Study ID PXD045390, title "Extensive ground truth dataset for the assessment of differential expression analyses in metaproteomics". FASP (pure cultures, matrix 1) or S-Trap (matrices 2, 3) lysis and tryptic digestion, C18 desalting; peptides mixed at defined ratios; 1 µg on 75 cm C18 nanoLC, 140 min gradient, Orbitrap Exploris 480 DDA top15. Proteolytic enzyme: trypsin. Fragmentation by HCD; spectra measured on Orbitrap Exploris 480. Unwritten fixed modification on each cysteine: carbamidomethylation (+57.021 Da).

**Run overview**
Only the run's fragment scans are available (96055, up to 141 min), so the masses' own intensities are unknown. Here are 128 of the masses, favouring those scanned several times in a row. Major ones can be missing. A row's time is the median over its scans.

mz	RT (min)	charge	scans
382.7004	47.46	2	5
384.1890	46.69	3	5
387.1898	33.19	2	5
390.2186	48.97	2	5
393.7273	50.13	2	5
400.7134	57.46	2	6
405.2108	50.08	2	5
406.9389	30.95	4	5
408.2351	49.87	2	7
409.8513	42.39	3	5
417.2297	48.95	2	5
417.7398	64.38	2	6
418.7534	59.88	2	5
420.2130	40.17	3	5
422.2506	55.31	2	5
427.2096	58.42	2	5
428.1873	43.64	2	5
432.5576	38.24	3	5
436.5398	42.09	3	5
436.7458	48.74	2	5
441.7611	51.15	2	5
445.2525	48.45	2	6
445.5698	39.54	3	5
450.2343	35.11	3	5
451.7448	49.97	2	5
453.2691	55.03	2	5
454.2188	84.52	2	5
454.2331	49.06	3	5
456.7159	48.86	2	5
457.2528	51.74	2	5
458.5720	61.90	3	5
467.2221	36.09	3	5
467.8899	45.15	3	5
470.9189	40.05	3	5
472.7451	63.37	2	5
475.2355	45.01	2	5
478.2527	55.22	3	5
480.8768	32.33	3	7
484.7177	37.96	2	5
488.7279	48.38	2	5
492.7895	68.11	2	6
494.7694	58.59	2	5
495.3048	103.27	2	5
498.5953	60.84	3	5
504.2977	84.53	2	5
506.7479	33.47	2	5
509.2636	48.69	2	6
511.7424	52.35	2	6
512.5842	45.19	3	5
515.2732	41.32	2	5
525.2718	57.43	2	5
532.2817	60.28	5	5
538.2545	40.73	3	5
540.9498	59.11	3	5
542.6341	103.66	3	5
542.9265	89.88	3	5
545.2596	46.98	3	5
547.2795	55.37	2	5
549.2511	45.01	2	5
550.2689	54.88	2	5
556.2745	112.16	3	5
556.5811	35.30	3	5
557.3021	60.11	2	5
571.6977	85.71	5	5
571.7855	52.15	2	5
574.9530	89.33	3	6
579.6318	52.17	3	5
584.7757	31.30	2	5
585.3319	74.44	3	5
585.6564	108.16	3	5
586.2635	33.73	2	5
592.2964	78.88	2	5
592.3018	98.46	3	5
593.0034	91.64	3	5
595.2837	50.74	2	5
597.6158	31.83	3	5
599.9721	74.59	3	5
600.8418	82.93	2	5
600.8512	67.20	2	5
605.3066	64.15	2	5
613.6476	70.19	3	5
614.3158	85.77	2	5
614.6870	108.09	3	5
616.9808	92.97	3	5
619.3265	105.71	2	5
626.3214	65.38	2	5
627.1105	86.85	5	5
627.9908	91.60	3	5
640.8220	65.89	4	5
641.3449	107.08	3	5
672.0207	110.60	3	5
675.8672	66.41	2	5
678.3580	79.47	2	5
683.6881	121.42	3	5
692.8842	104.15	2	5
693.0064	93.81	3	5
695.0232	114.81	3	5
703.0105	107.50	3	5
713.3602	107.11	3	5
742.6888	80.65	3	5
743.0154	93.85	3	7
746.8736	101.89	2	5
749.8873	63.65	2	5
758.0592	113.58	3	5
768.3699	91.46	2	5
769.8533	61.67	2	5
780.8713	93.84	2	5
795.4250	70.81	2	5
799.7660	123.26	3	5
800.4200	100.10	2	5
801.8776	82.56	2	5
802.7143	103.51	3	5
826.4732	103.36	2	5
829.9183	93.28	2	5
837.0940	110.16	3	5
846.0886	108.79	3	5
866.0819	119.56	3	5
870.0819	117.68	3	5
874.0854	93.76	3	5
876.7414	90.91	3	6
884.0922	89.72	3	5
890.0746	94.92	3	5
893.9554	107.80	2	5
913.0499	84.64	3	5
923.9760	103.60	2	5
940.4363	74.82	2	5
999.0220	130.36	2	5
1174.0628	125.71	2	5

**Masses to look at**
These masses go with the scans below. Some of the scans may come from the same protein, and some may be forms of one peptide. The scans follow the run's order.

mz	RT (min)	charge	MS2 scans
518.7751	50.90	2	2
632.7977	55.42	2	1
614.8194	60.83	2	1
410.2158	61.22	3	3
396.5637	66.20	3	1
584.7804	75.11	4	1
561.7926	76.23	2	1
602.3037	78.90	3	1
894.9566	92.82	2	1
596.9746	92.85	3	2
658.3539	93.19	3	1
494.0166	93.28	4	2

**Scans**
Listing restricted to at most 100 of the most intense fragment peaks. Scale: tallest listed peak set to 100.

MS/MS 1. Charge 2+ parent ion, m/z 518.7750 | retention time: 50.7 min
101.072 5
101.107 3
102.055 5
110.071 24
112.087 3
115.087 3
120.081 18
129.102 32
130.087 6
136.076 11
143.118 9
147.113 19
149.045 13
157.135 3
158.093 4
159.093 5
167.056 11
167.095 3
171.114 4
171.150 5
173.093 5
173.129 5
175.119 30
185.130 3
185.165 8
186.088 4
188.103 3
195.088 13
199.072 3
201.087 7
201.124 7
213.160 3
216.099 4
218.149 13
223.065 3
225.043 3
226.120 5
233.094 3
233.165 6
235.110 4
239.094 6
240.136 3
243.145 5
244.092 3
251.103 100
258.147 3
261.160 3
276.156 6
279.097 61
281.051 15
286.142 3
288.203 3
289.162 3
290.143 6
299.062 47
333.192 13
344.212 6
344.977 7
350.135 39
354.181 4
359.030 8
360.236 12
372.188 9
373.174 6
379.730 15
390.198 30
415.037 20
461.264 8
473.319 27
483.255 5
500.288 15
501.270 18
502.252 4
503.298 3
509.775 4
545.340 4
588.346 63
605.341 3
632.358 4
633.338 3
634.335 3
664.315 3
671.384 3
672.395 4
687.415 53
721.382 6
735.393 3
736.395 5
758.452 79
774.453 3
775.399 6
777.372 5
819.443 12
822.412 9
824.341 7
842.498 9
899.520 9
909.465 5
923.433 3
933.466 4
Fragment matches:
  101.107 Imm-K
  112.087 Imm-R-NH3
  136.076 Imm-Y
  143.118 int AV-CO
  158.093 y1-NH3
  171.114 int AV
  175.119 y1
  235.110 int YA
  251.103 a2
  279.097 b2
  286.142 int AVD
  344.212 y6++
  350.135 b3
  360.236 y3
  379.730 y7++
  461.264 y8++
  473.319 y4
  509.775 p-H2O++
  588.346 y5
  687.415 y6
  758.452 y7
First choice: DYAVDIGKR (0.99)
Protein: Probable phosphoketolase (xfp, Q1MCD9, Rhizobium johnstonii)
Another precursor seems to contribute: HGPISLVDAK/2 at m/z 518.79, with y1 147.113, b2 195.088, y2 218.149, b6 605.341, y6 632.358, y8 842.498, y9 899.520

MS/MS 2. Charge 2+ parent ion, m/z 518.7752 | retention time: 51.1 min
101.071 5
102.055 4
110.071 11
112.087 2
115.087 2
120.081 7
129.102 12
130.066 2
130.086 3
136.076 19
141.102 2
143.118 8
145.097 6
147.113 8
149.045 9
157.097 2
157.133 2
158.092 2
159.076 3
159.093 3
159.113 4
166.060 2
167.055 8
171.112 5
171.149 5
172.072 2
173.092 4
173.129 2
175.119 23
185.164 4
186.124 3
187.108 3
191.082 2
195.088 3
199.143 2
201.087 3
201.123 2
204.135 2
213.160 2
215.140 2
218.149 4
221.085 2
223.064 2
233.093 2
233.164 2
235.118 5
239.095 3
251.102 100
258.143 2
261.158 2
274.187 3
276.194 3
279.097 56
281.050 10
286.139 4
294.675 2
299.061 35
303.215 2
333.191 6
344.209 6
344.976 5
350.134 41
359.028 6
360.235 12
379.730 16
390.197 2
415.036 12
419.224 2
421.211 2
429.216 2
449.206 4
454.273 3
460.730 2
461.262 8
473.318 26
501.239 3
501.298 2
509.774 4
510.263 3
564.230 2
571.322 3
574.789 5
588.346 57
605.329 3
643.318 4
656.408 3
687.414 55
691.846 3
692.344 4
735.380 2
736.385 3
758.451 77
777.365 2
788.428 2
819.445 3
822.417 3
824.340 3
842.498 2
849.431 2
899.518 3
Same precursor as scan 1 and at about the same time. Shared peaks include that scan's y3, y4, y5, y6, y6++, y7, y7++ and y8++.
Fragment matches:
  112.087 Imm-R-NH3
  136.076 Imm-Y
  143.118 int AV-CO
  158.092 y1-NH3
  171.112 int AV
  175.119 y1
  186.124 int GK
  251.102 a2
  279.097 b2
  286.139 int AVD
  294.675 y5++
  303.215 y2
  344.209 y6++
  350.134 b3
  360.235 y3
  379.730 y7++
  421.211 a4
  449.206 b4
  461.262 y8++
  473.318 y4
  509.774 p-H2O++
  510.263 p-NH3++
  564.230 b5
  571.322 y5-NH3
  588.346 y5
  687.414 y6
  758.451 y7
First choice: DYAVDIGKR (0.99)
Protein: Probable phosphoketolase (xfp, Q1MCD9, Rhizobium johnstonii)

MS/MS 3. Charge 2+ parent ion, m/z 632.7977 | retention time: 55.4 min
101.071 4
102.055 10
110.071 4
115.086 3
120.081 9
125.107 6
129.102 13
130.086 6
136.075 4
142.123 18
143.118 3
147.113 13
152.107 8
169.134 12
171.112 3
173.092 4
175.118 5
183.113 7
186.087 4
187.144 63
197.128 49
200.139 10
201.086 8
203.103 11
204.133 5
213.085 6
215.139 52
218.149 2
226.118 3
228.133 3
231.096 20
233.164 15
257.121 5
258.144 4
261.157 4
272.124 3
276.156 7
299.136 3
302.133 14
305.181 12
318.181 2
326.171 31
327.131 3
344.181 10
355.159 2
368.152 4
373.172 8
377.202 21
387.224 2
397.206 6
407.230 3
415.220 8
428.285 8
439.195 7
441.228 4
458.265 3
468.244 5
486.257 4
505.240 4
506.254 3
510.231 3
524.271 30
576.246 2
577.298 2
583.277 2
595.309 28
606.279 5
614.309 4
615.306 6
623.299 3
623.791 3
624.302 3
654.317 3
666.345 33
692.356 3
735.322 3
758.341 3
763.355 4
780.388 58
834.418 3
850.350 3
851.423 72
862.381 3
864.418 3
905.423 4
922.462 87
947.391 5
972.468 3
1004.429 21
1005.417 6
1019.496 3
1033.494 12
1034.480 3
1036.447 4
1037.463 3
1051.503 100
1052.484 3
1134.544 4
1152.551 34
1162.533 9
Fragment matches:
  102.055 Imm-E
  120.081 Imm-F
  175.118 y1
  233.164 a2
  261.157 b2
  318.181 b3
  505.240 y4
  576.246 y10++
  606.279 y5
  623.791 p-H2O++
  735.322 y6
  850.350 y7
  947.391 y8
  1004.429 y9
First choice: IFGPDETESNR (0.90)
Protein: Probable phosphoketolase (xfp, Q1MCD9, Rhizobium johnstonii)
Another precursor seems to contribute: LTEAANAAFTEK/2 at m/z 633.32, with y1 147.113, b2 215.139, y2 276.156, b3 344.181, y3 377.202, b4 415.220, b5 486.257, y4 524.271, y5 595.309, y6 666.345, y7 780.388, y8 851.423, y9 922.462, y10 1051.503, y11 1152.551

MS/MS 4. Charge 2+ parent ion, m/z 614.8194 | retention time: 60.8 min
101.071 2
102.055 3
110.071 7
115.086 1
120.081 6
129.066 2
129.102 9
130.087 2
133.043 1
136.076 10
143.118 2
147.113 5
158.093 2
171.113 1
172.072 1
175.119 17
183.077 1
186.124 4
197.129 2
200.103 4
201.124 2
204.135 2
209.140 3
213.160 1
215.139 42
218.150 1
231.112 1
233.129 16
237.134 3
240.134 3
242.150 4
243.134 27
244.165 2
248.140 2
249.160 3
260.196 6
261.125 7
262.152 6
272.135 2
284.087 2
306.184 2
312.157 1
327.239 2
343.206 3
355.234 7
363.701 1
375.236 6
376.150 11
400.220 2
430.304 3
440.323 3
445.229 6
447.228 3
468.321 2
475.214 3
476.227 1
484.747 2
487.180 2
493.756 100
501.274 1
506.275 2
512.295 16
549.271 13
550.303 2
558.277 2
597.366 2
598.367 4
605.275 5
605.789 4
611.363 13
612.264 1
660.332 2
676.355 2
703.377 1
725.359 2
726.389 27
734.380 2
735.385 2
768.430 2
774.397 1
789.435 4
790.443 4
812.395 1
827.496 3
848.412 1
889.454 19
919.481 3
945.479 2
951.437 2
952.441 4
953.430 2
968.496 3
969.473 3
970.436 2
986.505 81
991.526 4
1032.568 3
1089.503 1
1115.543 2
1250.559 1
Fragment matches:
  102.055 Imm-E
  110.071 Imm-H
  136.076 Imm-Y
  158.093 y1-NH3
  175.119 y1
  201.124 int LS
  209.140 int VH-CO
  215.139 a2
  233.129 int PY-CO
  237.134 int VH
  243.134 b2
  261.125 int PY
  262.152 y2
  306.184 y5++
  363.701 y6++
  375.236 y3
  376.150 int PYD
  445.229 y7++
  484.747 y8-H2O++
  493.756 y8++
  512.295 y4
  549.271 y9-H2O++
  558.277 y9++
  611.363 y5
  725.359 int PYDVHL
  726.389 y6
  889.454 y7
  968.496 y8-H2O
  969.473 y8-NH3
  986.505 y8
  1115.543 y9
First choice: IEPYDVHLSR (0.99)
Protein: Probable phosphoketolase (xfp, Q1MCD9, Rhizobium johnstonii)
Another precursor seems to contribute: QFGCEVYPAR/2 at m/z 613.79, with y3 343.206, y4 506.275, y6 734.380, y8 951.437

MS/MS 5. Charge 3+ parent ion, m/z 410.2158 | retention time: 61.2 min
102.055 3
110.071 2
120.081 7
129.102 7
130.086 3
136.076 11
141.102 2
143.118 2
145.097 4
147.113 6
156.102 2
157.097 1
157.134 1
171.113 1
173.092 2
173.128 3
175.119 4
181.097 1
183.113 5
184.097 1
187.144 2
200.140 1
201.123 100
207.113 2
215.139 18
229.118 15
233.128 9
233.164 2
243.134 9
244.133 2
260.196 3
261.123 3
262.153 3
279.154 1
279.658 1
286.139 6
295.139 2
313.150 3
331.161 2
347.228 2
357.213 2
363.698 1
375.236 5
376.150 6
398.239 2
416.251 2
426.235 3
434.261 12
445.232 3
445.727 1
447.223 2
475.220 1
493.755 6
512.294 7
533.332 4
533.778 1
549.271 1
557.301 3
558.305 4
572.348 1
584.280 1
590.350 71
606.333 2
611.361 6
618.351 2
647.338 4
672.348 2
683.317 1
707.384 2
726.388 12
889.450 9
The same neutral mass as scan 4, at another charge and at about the same time. The peaks in common include that scan's y3, y4, y5, y6, y6++, y7, y7++ and y8++.
Fragment matches:
  102.055 Imm-E
  110.071 Imm-H
  136.076 Imm-Y
  175.119 y1
  215.139 a2
  243.134 b2
  262.153 y2
  363.698 y6++
  375.236 y3
  376.150 int PYD
  445.232 y7++
  475.220 int PYDV
  493.755 y8++
  512.294 y4
  549.271 y9-H2O++
  611.361 y5
  726.388 y6
  889.450 y7
First choice: IEPYDVHLSR (0.99)
Protein: Probable phosphoketolase (xfp, Q1MCD9, Rhizobium johnstonii)
Another precursor seems to contribute: DLGVSSIK/2 at m/z 409.73, with y1 147.113, b2 229.118, y2 260.196, b3 286.139, y3 347.228, y4 434.261, y5 533.332, y6 590.350

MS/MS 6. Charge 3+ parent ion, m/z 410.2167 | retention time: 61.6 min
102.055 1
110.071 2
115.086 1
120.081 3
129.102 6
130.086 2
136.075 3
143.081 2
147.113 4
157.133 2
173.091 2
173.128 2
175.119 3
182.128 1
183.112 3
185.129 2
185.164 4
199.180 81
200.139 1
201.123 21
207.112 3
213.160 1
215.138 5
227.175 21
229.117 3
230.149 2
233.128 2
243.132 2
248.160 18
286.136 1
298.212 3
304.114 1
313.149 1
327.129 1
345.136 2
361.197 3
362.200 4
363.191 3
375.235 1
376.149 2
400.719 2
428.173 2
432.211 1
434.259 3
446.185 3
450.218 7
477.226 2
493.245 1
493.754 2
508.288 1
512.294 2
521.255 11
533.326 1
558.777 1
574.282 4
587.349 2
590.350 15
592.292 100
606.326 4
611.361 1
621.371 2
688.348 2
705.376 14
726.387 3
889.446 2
The same precursor as scan 5 and at about the same time. Shared peaks include scan 5's b2, y1, y3, y4, y5, y6, y7 and y8++.
Fragment matches:
  102.055 Imm-E
  110.071 Imm-H
  136.075 Imm-Y
  175.119 y1
  215.138 a2
  243.132 b2
  375.235 y3
  493.754 y8++
  512.294 y4
  611.361 y5
  726.387 y6
  889.446 y7
First choice: IEPYDVHLSR (0.90)
Protein: Probable phosphoketolase (xfp, Q1MCD9, Rhizobium johnstonii)
Another precursor seems to contribute: DLGVSSIK/2 at m/z 409.73, with y1 147.113, b2 229.117, b3 286.136, y4 434.259, y5 533.326, y6 590.350

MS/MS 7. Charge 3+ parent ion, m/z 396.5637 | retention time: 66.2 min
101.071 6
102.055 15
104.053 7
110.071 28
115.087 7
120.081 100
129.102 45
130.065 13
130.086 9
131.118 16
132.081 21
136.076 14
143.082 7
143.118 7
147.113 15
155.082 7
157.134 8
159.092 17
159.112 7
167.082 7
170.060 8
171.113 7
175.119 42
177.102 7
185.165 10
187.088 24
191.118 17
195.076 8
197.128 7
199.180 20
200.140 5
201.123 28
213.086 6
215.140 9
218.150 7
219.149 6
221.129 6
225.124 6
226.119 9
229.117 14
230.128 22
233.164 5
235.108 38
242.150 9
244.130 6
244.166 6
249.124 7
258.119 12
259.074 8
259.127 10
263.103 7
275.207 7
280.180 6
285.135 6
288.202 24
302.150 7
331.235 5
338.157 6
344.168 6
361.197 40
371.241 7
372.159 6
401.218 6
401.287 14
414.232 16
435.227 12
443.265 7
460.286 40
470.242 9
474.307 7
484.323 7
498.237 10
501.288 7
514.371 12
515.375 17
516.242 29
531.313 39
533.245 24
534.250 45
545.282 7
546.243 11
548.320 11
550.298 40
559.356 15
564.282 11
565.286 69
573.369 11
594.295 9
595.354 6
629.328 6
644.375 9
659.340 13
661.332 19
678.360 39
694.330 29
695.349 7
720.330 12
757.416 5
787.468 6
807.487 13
Fragment matches:
  120.081 Imm-F
  129.102 y1-H2O
  130.086 y1-NH3
  147.113 y1
  155.082 b2
  275.207 y2
  280.180 y5++
  302.150 b3
  371.241 y3-H2O
  401.218 b4
  443.265 y4-NH3
  460.286 y4
  498.237 b5-H2O
  516.242 b5
  559.356 y5
  629.328 b6
  787.468 y7
First choice: PGFVDLVANKK (0.95)
Protein: Probable phosphoketolase (xfp, Q1MCD9, Rhizobium johnstonii)

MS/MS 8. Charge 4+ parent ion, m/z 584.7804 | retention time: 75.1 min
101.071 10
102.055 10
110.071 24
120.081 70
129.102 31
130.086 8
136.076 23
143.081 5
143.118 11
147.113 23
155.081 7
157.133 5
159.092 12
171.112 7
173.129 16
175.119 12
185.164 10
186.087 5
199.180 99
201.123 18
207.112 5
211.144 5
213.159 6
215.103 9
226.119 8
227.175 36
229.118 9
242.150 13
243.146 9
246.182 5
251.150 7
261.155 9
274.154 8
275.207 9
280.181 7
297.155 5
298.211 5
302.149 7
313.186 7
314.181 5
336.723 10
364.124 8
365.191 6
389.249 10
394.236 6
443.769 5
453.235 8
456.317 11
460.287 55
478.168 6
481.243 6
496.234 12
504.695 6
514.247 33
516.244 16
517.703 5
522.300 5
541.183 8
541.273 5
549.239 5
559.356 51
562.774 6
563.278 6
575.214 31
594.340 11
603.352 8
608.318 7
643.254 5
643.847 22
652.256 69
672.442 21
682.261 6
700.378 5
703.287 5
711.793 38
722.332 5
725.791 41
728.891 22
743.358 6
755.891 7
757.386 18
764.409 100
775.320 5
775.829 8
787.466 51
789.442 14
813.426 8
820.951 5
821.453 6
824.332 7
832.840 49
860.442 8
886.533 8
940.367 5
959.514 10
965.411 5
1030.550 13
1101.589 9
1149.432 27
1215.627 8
Compared with scan 7, this peptide measures about 1148.42 Da heavier. Shared peaks include scan 7's y1, y2, y4, y5, y5++ and y7.
Fragment matches:
  101.071 Imm-Q
  110.071 Imm-H
  120.081 Imm-F
  129.102 y1-H2O
  130.086 y1-NH3
  143.118 int VA-CO
  147.113 y1
  155.081 int PG
  171.112 int VA
  185.164 int LV-CO
  186.087 int AN
  201.123 int DL-CO
  213.159 int LV
  215.103 int VD
  229.118 int DL
  243.146 int NK
  275.207 y2
  280.181 y5++
  302.149 int PGF
  314.181 int ANK
  336.723 y6++
  364.124 b3
  389.249 y3
  394.236 y7++
  443.769 y8++
  460.287 y4
  478.168 b4
  516.244 int PGFVD
  517.703 b9++
  559.356 y5
  575.214 b10++
  594.340 y11++
  643.254 b12-H2O++
  652.256 b12++
  672.442 y6
  682.261 b6
  725.791 b13++
  775.320 b14++
  787.466 y7
  824.332 b15-NH3++
  832.840 b15++
  886.533 y8
  1149.432 b10
First choice: (pyro)-QDHNGFSHQDPGFVDLVANKK (0.99)
Protein: Probable phosphoketolase (xfp, Q1MCD9, Rhizobium johnstonii)
Another precursor seems to contribute: LHNMPEDQWM(ox)PIVK/3 at m/z 585.29, with y2 246.182, b2 251.150, b3 365.191, y4 456.317, b4 496.234, y5 603.352, b6 722.332, b8 965.411

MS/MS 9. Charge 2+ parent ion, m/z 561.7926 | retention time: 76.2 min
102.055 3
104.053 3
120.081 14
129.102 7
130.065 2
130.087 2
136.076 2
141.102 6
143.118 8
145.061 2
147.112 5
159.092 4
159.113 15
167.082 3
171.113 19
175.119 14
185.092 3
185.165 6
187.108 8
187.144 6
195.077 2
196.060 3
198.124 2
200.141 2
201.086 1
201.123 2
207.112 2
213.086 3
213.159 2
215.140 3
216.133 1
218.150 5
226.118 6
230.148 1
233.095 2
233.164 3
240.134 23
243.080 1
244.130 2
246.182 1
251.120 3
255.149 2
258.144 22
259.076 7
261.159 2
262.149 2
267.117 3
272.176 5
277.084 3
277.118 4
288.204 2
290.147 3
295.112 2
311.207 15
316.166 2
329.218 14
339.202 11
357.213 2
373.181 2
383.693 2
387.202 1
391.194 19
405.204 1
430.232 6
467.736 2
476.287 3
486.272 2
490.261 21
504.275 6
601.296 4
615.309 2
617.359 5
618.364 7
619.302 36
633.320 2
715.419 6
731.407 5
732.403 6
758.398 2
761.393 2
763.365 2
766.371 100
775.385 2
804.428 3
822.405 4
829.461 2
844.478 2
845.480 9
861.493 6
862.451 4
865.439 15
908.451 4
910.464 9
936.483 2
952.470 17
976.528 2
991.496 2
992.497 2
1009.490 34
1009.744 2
Fragment matches:
  102.055 Imm-E
  120.081 Imm-F
  143.118 a2
  145.061 int GS
  159.113 int SV-CO
  171.113 b2
  175.119 y1
  187.108 int SV
  201.123 int VT
  226.118 int GSV-H2O
  230.148 a3
  240.134 b3-H2O
  244.130 int GSV
  258.144 b3
  277.118 int FE
  290.147 y2
  329.218 a4
  339.202 b4-H2O
  357.213 b4
  373.181 y3-H2O
  383.693 y6++
  391.194 y3
  467.736 y8-H2O++
  476.287 a5
  486.272 b5-H2O
  490.261 y4
  504.275 b5
  601.296 y5-H2O
  615.309 b6-H2O
  619.302 y5
  633.320 b6
  766.371 y6
  865.439 y7
  952.470 y8
  1009.490 y9
First choice: LGSVFEVTDR (0.99)
Protein: Probable phosphoketolase (xfp, Q1MCD9, Rhizobium johnstonii)
Another precursor seems to contribute: M(ox)FNPQMIVK/2 at m/z 562.29, with y1 147.112, y2 246.182, b2 295.112, y5 618.364, y6 715.419, y7 829.461, y8 976.528

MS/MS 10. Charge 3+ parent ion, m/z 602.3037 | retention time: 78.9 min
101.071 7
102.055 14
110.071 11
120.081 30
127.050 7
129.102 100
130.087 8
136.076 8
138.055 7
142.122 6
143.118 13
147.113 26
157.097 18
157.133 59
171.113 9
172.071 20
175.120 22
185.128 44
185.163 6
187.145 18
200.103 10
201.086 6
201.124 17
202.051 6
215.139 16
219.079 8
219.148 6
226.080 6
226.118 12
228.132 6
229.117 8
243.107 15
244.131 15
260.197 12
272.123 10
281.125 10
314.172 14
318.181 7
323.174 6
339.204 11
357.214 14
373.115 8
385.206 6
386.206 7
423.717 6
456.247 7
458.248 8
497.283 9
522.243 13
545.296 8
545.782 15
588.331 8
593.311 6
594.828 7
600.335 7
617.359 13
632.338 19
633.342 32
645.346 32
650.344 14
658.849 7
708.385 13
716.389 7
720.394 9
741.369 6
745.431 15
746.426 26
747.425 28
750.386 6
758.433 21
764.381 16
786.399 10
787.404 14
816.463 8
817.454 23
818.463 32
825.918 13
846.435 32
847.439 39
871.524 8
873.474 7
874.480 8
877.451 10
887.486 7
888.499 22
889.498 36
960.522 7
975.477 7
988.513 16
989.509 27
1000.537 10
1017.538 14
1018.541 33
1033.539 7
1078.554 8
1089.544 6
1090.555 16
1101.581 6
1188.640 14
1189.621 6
Fragment matches:
  101.071 Imm-Q
  102.055 Imm-E
  110.071 Imm-H
  136.076 Imm-Y
  172.071 b2
  175.120 y1
  226.080 b3-NH3
  243.107 b3
  323.174 y5++
  373.115 b4-NH3
  588.331 y4
  594.828 y10++
  645.346 y5
  650.344 y11-NH3++
  658.849 y11++
  708.385 y12++
  758.433 y6
  871.524 y7
  1000.537 y8
  1188.640 y10
First choice: GNAM(ox)VQSTEILGHYLR (0.99)
Protein: Probable phosphoketolase (xfp, Q1MCD9, Rhizobium johnstonii)
Another precursor seems to contribute: ALEAALSQIER/2 at m/z 600.83, with b2 185.128, b3 314.172, b4 385.206, b5 456.247, y5 632.338

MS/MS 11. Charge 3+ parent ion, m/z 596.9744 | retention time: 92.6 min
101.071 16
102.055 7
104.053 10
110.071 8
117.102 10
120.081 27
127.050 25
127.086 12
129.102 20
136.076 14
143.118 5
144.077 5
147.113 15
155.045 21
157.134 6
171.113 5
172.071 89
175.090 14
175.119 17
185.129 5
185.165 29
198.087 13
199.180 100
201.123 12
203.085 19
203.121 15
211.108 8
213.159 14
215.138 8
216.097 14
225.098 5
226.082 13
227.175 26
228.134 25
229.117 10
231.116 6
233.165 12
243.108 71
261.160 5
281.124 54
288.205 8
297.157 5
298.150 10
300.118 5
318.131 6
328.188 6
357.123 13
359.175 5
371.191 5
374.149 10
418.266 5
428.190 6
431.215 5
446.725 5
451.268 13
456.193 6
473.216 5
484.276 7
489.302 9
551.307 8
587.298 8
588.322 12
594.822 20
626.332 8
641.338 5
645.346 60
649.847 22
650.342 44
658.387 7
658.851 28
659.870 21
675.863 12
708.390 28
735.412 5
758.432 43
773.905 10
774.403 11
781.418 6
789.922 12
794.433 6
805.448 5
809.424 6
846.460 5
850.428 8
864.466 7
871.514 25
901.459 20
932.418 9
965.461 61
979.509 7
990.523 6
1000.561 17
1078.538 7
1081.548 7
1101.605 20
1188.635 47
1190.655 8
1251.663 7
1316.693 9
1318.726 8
Compared with scan 10, this peptide measures about 15.99 Da lighter. Recurring here: scan 10's y4, y5, y6, y7, y10, y10++, y11++ and y12++.
Fragment matches:
  101.071 Imm-Q
  102.055 Imm-E
  104.053 Imm-M
  110.071 Imm-H
  136.076 Imm-Y
  143.118 int LG-CO
  144.077 a2
  155.045 b2-NH3
  171.113 int LG
  172.071 b2
  175.090 int AM-CO
  175.119 y1
  198.087 int QS-H2O
  203.085 int AM
  203.121 int MV-CO
  216.097 int QS
  225.098 b3-H2O
  226.082 b3-NH3
  228.134 int VQ
  231.116 int MV
  243.108 b3
  288.205 y2
  300.118 int STE-H2O
  318.131 int STE
  357.123 b4-NH3
  359.175 int MVQ
  374.149 b4
  431.215 int STEI
  451.268 y3
  456.193 b5-NH3
  473.216 b5
  551.307 y9++
  588.322 y4
  594.822 y10++
  645.346 y5
  649.847 y11-H2O++
  650.342 y11-NH3++
  658.851 y11++
  708.390 y12++
  758.432 y6
  773.905 y13++
  774.403 y13++ isotope
  809.424 y14++
  871.514 y7
  1000.561 y8
  1101.605 y9
  1188.635 y10
  1316.693 y11
First choice: GNAMVQSTEILGHYLR (0.99)
Protein: Probable phosphoketolase (xfp, Q1MCD9, Rhizobium johnstonii)
Another precursor seems to contribute: LIDDM(ox)VASALK/2 at m/z 596.32, with y1 147.113, b2 227.175, y4 418.266, y5 489.302, y8 850.428, y9 965.461, y10 1078.538

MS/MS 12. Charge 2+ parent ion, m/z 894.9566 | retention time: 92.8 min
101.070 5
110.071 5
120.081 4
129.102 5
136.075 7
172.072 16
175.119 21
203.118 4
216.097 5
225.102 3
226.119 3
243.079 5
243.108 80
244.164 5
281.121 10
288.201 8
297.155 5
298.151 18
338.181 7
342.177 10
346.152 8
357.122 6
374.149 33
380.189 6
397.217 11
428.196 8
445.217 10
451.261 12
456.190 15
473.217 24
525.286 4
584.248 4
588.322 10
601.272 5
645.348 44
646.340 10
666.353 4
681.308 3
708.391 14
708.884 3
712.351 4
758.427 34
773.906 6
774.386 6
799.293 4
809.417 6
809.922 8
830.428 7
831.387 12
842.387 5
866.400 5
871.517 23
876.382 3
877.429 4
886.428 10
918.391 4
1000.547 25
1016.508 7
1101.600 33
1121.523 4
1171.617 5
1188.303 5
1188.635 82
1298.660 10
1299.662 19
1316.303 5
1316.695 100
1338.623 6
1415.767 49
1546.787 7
Same neutral mass as scan 11, at another charge and at about the same time. The peaks in common include scan 11's y7, y8, y9, y10, y11, y12++, y13++ and y14++.
Fragment matches:
  101.070 Imm-Q
  110.071 Imm-H
  136.075 Imm-Y
  172.072 b2
  175.119 y1
  216.097 int QS
  225.102 b3-H2O
  243.108 b3
  288.201 y2
  346.152 a4
  357.122 b4-NH3
  374.149 b4
  451.261 y3
  456.190 b5-NH3
  473.217 b5
  584.248 b6-NH3
  588.322 y4
  601.272 b6
  645.348 y5
  708.391 y12++
  758.427 y6
  773.906 y13++
  809.417 y14++
  809.922 y14++ isotope
  871.517 y7
  886.428 p-NH3++
  918.391 b9
  1000.547 y8
  1101.600 y9
  1171.617 y10-NH3
  1188.635 y10
  1298.660 y11-H2O
  1299.662 y11-NH3
  1316.695 y11
  1338.623 b13
  1415.767 y12
  1546.787 y13
First choice: GNAMVQSTEILGHYLR (0.99)
Protein: Probable phosphoketolase (xfp, Q1MCD9, Rhizobium johnstonii)

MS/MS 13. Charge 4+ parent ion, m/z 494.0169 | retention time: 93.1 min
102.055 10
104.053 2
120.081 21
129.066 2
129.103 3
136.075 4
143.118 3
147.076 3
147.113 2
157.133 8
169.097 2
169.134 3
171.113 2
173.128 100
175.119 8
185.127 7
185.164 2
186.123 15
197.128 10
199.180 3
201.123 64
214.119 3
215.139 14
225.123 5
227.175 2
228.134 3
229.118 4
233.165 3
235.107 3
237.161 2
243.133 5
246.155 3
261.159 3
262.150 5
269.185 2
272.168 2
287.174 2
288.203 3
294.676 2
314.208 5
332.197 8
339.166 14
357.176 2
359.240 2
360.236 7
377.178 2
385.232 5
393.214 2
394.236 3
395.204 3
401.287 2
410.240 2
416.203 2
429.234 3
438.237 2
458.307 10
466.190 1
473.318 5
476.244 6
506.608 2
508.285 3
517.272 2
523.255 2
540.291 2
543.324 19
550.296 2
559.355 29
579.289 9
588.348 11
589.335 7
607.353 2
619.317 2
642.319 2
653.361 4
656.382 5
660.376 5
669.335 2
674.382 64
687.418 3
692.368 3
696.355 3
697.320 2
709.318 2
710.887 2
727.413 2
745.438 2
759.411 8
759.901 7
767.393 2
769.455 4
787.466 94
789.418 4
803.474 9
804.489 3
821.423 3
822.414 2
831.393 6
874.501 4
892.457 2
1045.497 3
Compared with scan 2, the neutral mass is about 936.50 Da heavier. The peaks in common include that scan's y1, y3, y4, y5, y5++ and y6.
Fragment matches:
  102.055 a1
  136.075 Imm-Y
  175.119 y1
  215.139 a2
  225.123 b2-H2O
  237.161 y4++
  243.133 b2
  294.676 y5++
  339.166 b3-H2O
  357.176 b3
  360.236 y3
  438.237 b4-H2O
  473.318 y4
  506.608 y13+++
  588.348 y5
  653.361 y11++
  687.418 y6
  710.887 y12++
  759.411 y13++
First choice: ELNVPDIRDYAVDIGKR (0.90)
Protein: Probable phosphoketolase (xfp, Q1MCD9, Rhizobium johnstonii)
Another precursor seems to contribute: SLLDTGLIR/2 at m/z 494.30, with b2 201.123, y2 288.203, b3 314.208, y3 401.287, b4 429.234, y4 458.307, y5 559.355, y6 674.382, y7 787.466

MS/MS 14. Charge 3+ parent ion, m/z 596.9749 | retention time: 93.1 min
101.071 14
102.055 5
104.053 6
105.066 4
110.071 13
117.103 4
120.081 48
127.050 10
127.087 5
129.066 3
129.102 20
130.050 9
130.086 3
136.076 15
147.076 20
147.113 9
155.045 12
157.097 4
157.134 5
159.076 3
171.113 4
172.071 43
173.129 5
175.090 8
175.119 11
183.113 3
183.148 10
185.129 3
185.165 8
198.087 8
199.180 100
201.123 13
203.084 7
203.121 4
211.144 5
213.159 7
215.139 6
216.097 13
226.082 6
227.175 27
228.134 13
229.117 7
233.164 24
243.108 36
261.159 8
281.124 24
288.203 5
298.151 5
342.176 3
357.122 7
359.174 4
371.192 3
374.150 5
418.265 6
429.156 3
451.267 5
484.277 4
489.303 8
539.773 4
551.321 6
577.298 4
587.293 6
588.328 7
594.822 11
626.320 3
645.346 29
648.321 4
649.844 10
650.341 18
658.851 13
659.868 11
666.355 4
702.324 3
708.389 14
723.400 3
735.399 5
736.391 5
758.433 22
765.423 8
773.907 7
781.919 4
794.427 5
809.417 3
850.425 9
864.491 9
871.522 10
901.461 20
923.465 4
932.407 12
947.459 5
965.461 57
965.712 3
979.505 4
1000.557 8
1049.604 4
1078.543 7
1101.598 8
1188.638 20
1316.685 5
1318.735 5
The same precursor as scan 11 and at about the same time. Recurring here: that scan's y9, y10, y10++, y11, y11++, y12++, y13++ and y14++.
Fragment matches:
  101.071 Imm-Q
  102.055 Imm-E
  104.053 Imm-M
  110.071 Imm-H
  136.076 Imm-Y
  155.045 b2-NH3
  172.071 b2
  175.119 y1
  226.082 b3-NH3
  243.108 b3
  288.203 y2
  357.122 b4-NH3
  359.174 int MVQ
  374.150 b4
  451.267 y3
  588.328 y4
  594.822 y10++
  645.346 y5
  649.844 y11-H2O++
  650.341 y11-NH3++
  658.851 y11++
  708.389 y12++
  758.433 y6
  773.907 y13++
  809.417 y14++
  871.522 y7
  1000.557 y8
  1101.598 y9
  1188.638 y10
  1316.685 y11
First choice: GNAMVQSTEILGHYLR (0.99)
Protein: Probable phosphoketolase (xfp, Q1MCD9, Rhizobium johnstonii)
Another precursor seems to contribute: LIDDM(ox)VASALK/2 at m/z 596.31, with y1 147.113, b2 227.175, y4 418.265, y5 489.303, y9 965.461, y10 1078.543

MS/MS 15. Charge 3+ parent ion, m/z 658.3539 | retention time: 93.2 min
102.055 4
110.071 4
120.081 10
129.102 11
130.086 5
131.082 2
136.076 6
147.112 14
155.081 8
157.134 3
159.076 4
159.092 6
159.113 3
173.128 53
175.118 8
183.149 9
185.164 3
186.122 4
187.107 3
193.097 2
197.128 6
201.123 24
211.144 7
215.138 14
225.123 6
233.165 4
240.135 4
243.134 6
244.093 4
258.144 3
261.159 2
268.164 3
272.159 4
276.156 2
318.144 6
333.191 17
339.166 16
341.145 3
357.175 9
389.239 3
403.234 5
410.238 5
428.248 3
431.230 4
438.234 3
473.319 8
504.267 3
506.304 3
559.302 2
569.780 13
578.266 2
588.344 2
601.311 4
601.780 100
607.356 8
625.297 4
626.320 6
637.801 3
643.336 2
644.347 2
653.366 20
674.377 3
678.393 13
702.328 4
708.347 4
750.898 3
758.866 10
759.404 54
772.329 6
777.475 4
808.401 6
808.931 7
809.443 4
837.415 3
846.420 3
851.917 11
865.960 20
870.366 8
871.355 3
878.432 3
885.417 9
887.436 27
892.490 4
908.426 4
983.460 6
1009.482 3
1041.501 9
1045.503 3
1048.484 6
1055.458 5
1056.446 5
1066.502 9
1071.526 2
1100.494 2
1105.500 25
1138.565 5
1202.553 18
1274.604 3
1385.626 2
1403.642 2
The same neutral mass as scan 13, at another charge and at about the same time. Shared peaks include that scan's b2, b3, y1, y4, y5, y11++ and y13++.
Fragment matches:
  102.055 a1
  136.076 Imm-Y
  175.118 y1
  215.138 a2
  225.123 b2-H2O
  243.134 b2
  339.166 b3-H2O
  357.175 b3
  438.234 b4-H2O
  473.319 y4
  588.344 y5
  653.366 y11++
  750.898 y13-NH3++
  759.404 y13++
  808.931 y14++
  865.960 y15++
First choice: ELNVPDIRDYAVDIGKR (0.90)
Protein: Probable phosphoketolase (xfp, Q1MCD9, Rhizobium johnstonii)
Another precursor seems to contribute: IPGYIM(ox)YEWK/2 at m/z 658.32, with y1 147.112, b2 211.144, b3 268.164, y2 333.191, b4 431.230, y4 625.297, y5 772.329, y6 885.417, y7 1048.484, y8 1105.500, y9 1202.553

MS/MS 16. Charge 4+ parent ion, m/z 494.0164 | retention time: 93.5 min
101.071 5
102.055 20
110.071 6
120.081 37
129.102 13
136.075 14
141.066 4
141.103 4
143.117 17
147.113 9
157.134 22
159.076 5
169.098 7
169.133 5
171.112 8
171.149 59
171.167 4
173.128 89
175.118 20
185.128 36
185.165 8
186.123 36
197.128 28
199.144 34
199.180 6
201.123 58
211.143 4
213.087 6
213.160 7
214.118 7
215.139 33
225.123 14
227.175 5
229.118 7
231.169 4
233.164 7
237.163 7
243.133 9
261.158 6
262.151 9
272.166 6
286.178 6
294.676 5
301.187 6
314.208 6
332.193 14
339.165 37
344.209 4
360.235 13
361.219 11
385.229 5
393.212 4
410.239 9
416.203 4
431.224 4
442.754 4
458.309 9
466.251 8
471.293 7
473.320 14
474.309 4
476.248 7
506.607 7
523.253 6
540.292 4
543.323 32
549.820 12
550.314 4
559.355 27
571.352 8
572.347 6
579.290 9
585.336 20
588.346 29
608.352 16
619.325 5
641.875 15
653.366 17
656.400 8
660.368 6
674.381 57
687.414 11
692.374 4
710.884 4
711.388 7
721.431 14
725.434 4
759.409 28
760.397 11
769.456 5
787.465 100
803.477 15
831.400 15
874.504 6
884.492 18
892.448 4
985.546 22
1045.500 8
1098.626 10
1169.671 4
The same precursor as scan 13 and at about the same time. Recurring here: scan 13's y4++, y5, y5++, y6, y11++, y12++, y13++ and y13+++.
Fragment matches:
  102.055 a1
  136.075 Imm-Y
  175.118 y1
  215.139 a2
  225.123 b2-H2O
  237.163 y4++
  243.133 b2
  294.676 y5++
  339.165 b3-H2O
  344.209 y6++
  360.235 y3
  473.320 y4
  506.607 y13+++
  588.346 y5
  653.366 y11++
  687.414 y6
  710.884 y12++
  759.409 y13++
First choice: ELNVPDIRDYAVDIGKR (0.99)
Protein: Probable phosphoketolase (xfp, Q1MCD9, Rhizobium johnstonii)
Another precursor seems to contribute: VVIALTYIHGIGPK/3 at m/z 494.30, with y1 147.113, b2 199.144, y3 301.187, y5 471.293, y6 608.352, y7 721.431, y8 884.492, y9 985.546, y10 1098.626, y11 1169.671

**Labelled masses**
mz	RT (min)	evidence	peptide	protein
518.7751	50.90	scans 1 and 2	DYAVDIGKR	xfp
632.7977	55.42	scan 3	IFGPDETESNR	xfp
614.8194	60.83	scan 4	IEPYDVHLSR	xfp
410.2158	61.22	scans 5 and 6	IEPYDVHLSR	xfp
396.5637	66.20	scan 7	PGFVDLVANKK	xfp
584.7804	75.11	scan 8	(pyro)-QDHNGFSHQDPGFVDLVANKK	xfp
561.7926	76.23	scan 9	LGSVFEVTDR	xfp
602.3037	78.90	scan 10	GNAM(ox)VQSTEILGHYLR	xfp
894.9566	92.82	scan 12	GNAMVQSTEILGHYLR	xfp
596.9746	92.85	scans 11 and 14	GNAMVQSTEILGHYLR	xfp
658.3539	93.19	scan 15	ELNVPDIRDYAVDIGKR	xfp
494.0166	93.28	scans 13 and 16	ELNVPDIRDYAVDIGKR	xfp

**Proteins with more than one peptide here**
- Scans 1, 2, 3, 4, 5, 6, 7, 8, 9, 10, 11, 12, 13, 14, 15 and 16: 8 peptides of Probable phosphoketolase (xfp, Q1MCD9, Rhizobium johnstonii). These scans cover residues 376-408, 422-442, 448-457 and 533-553 of its 794 residues.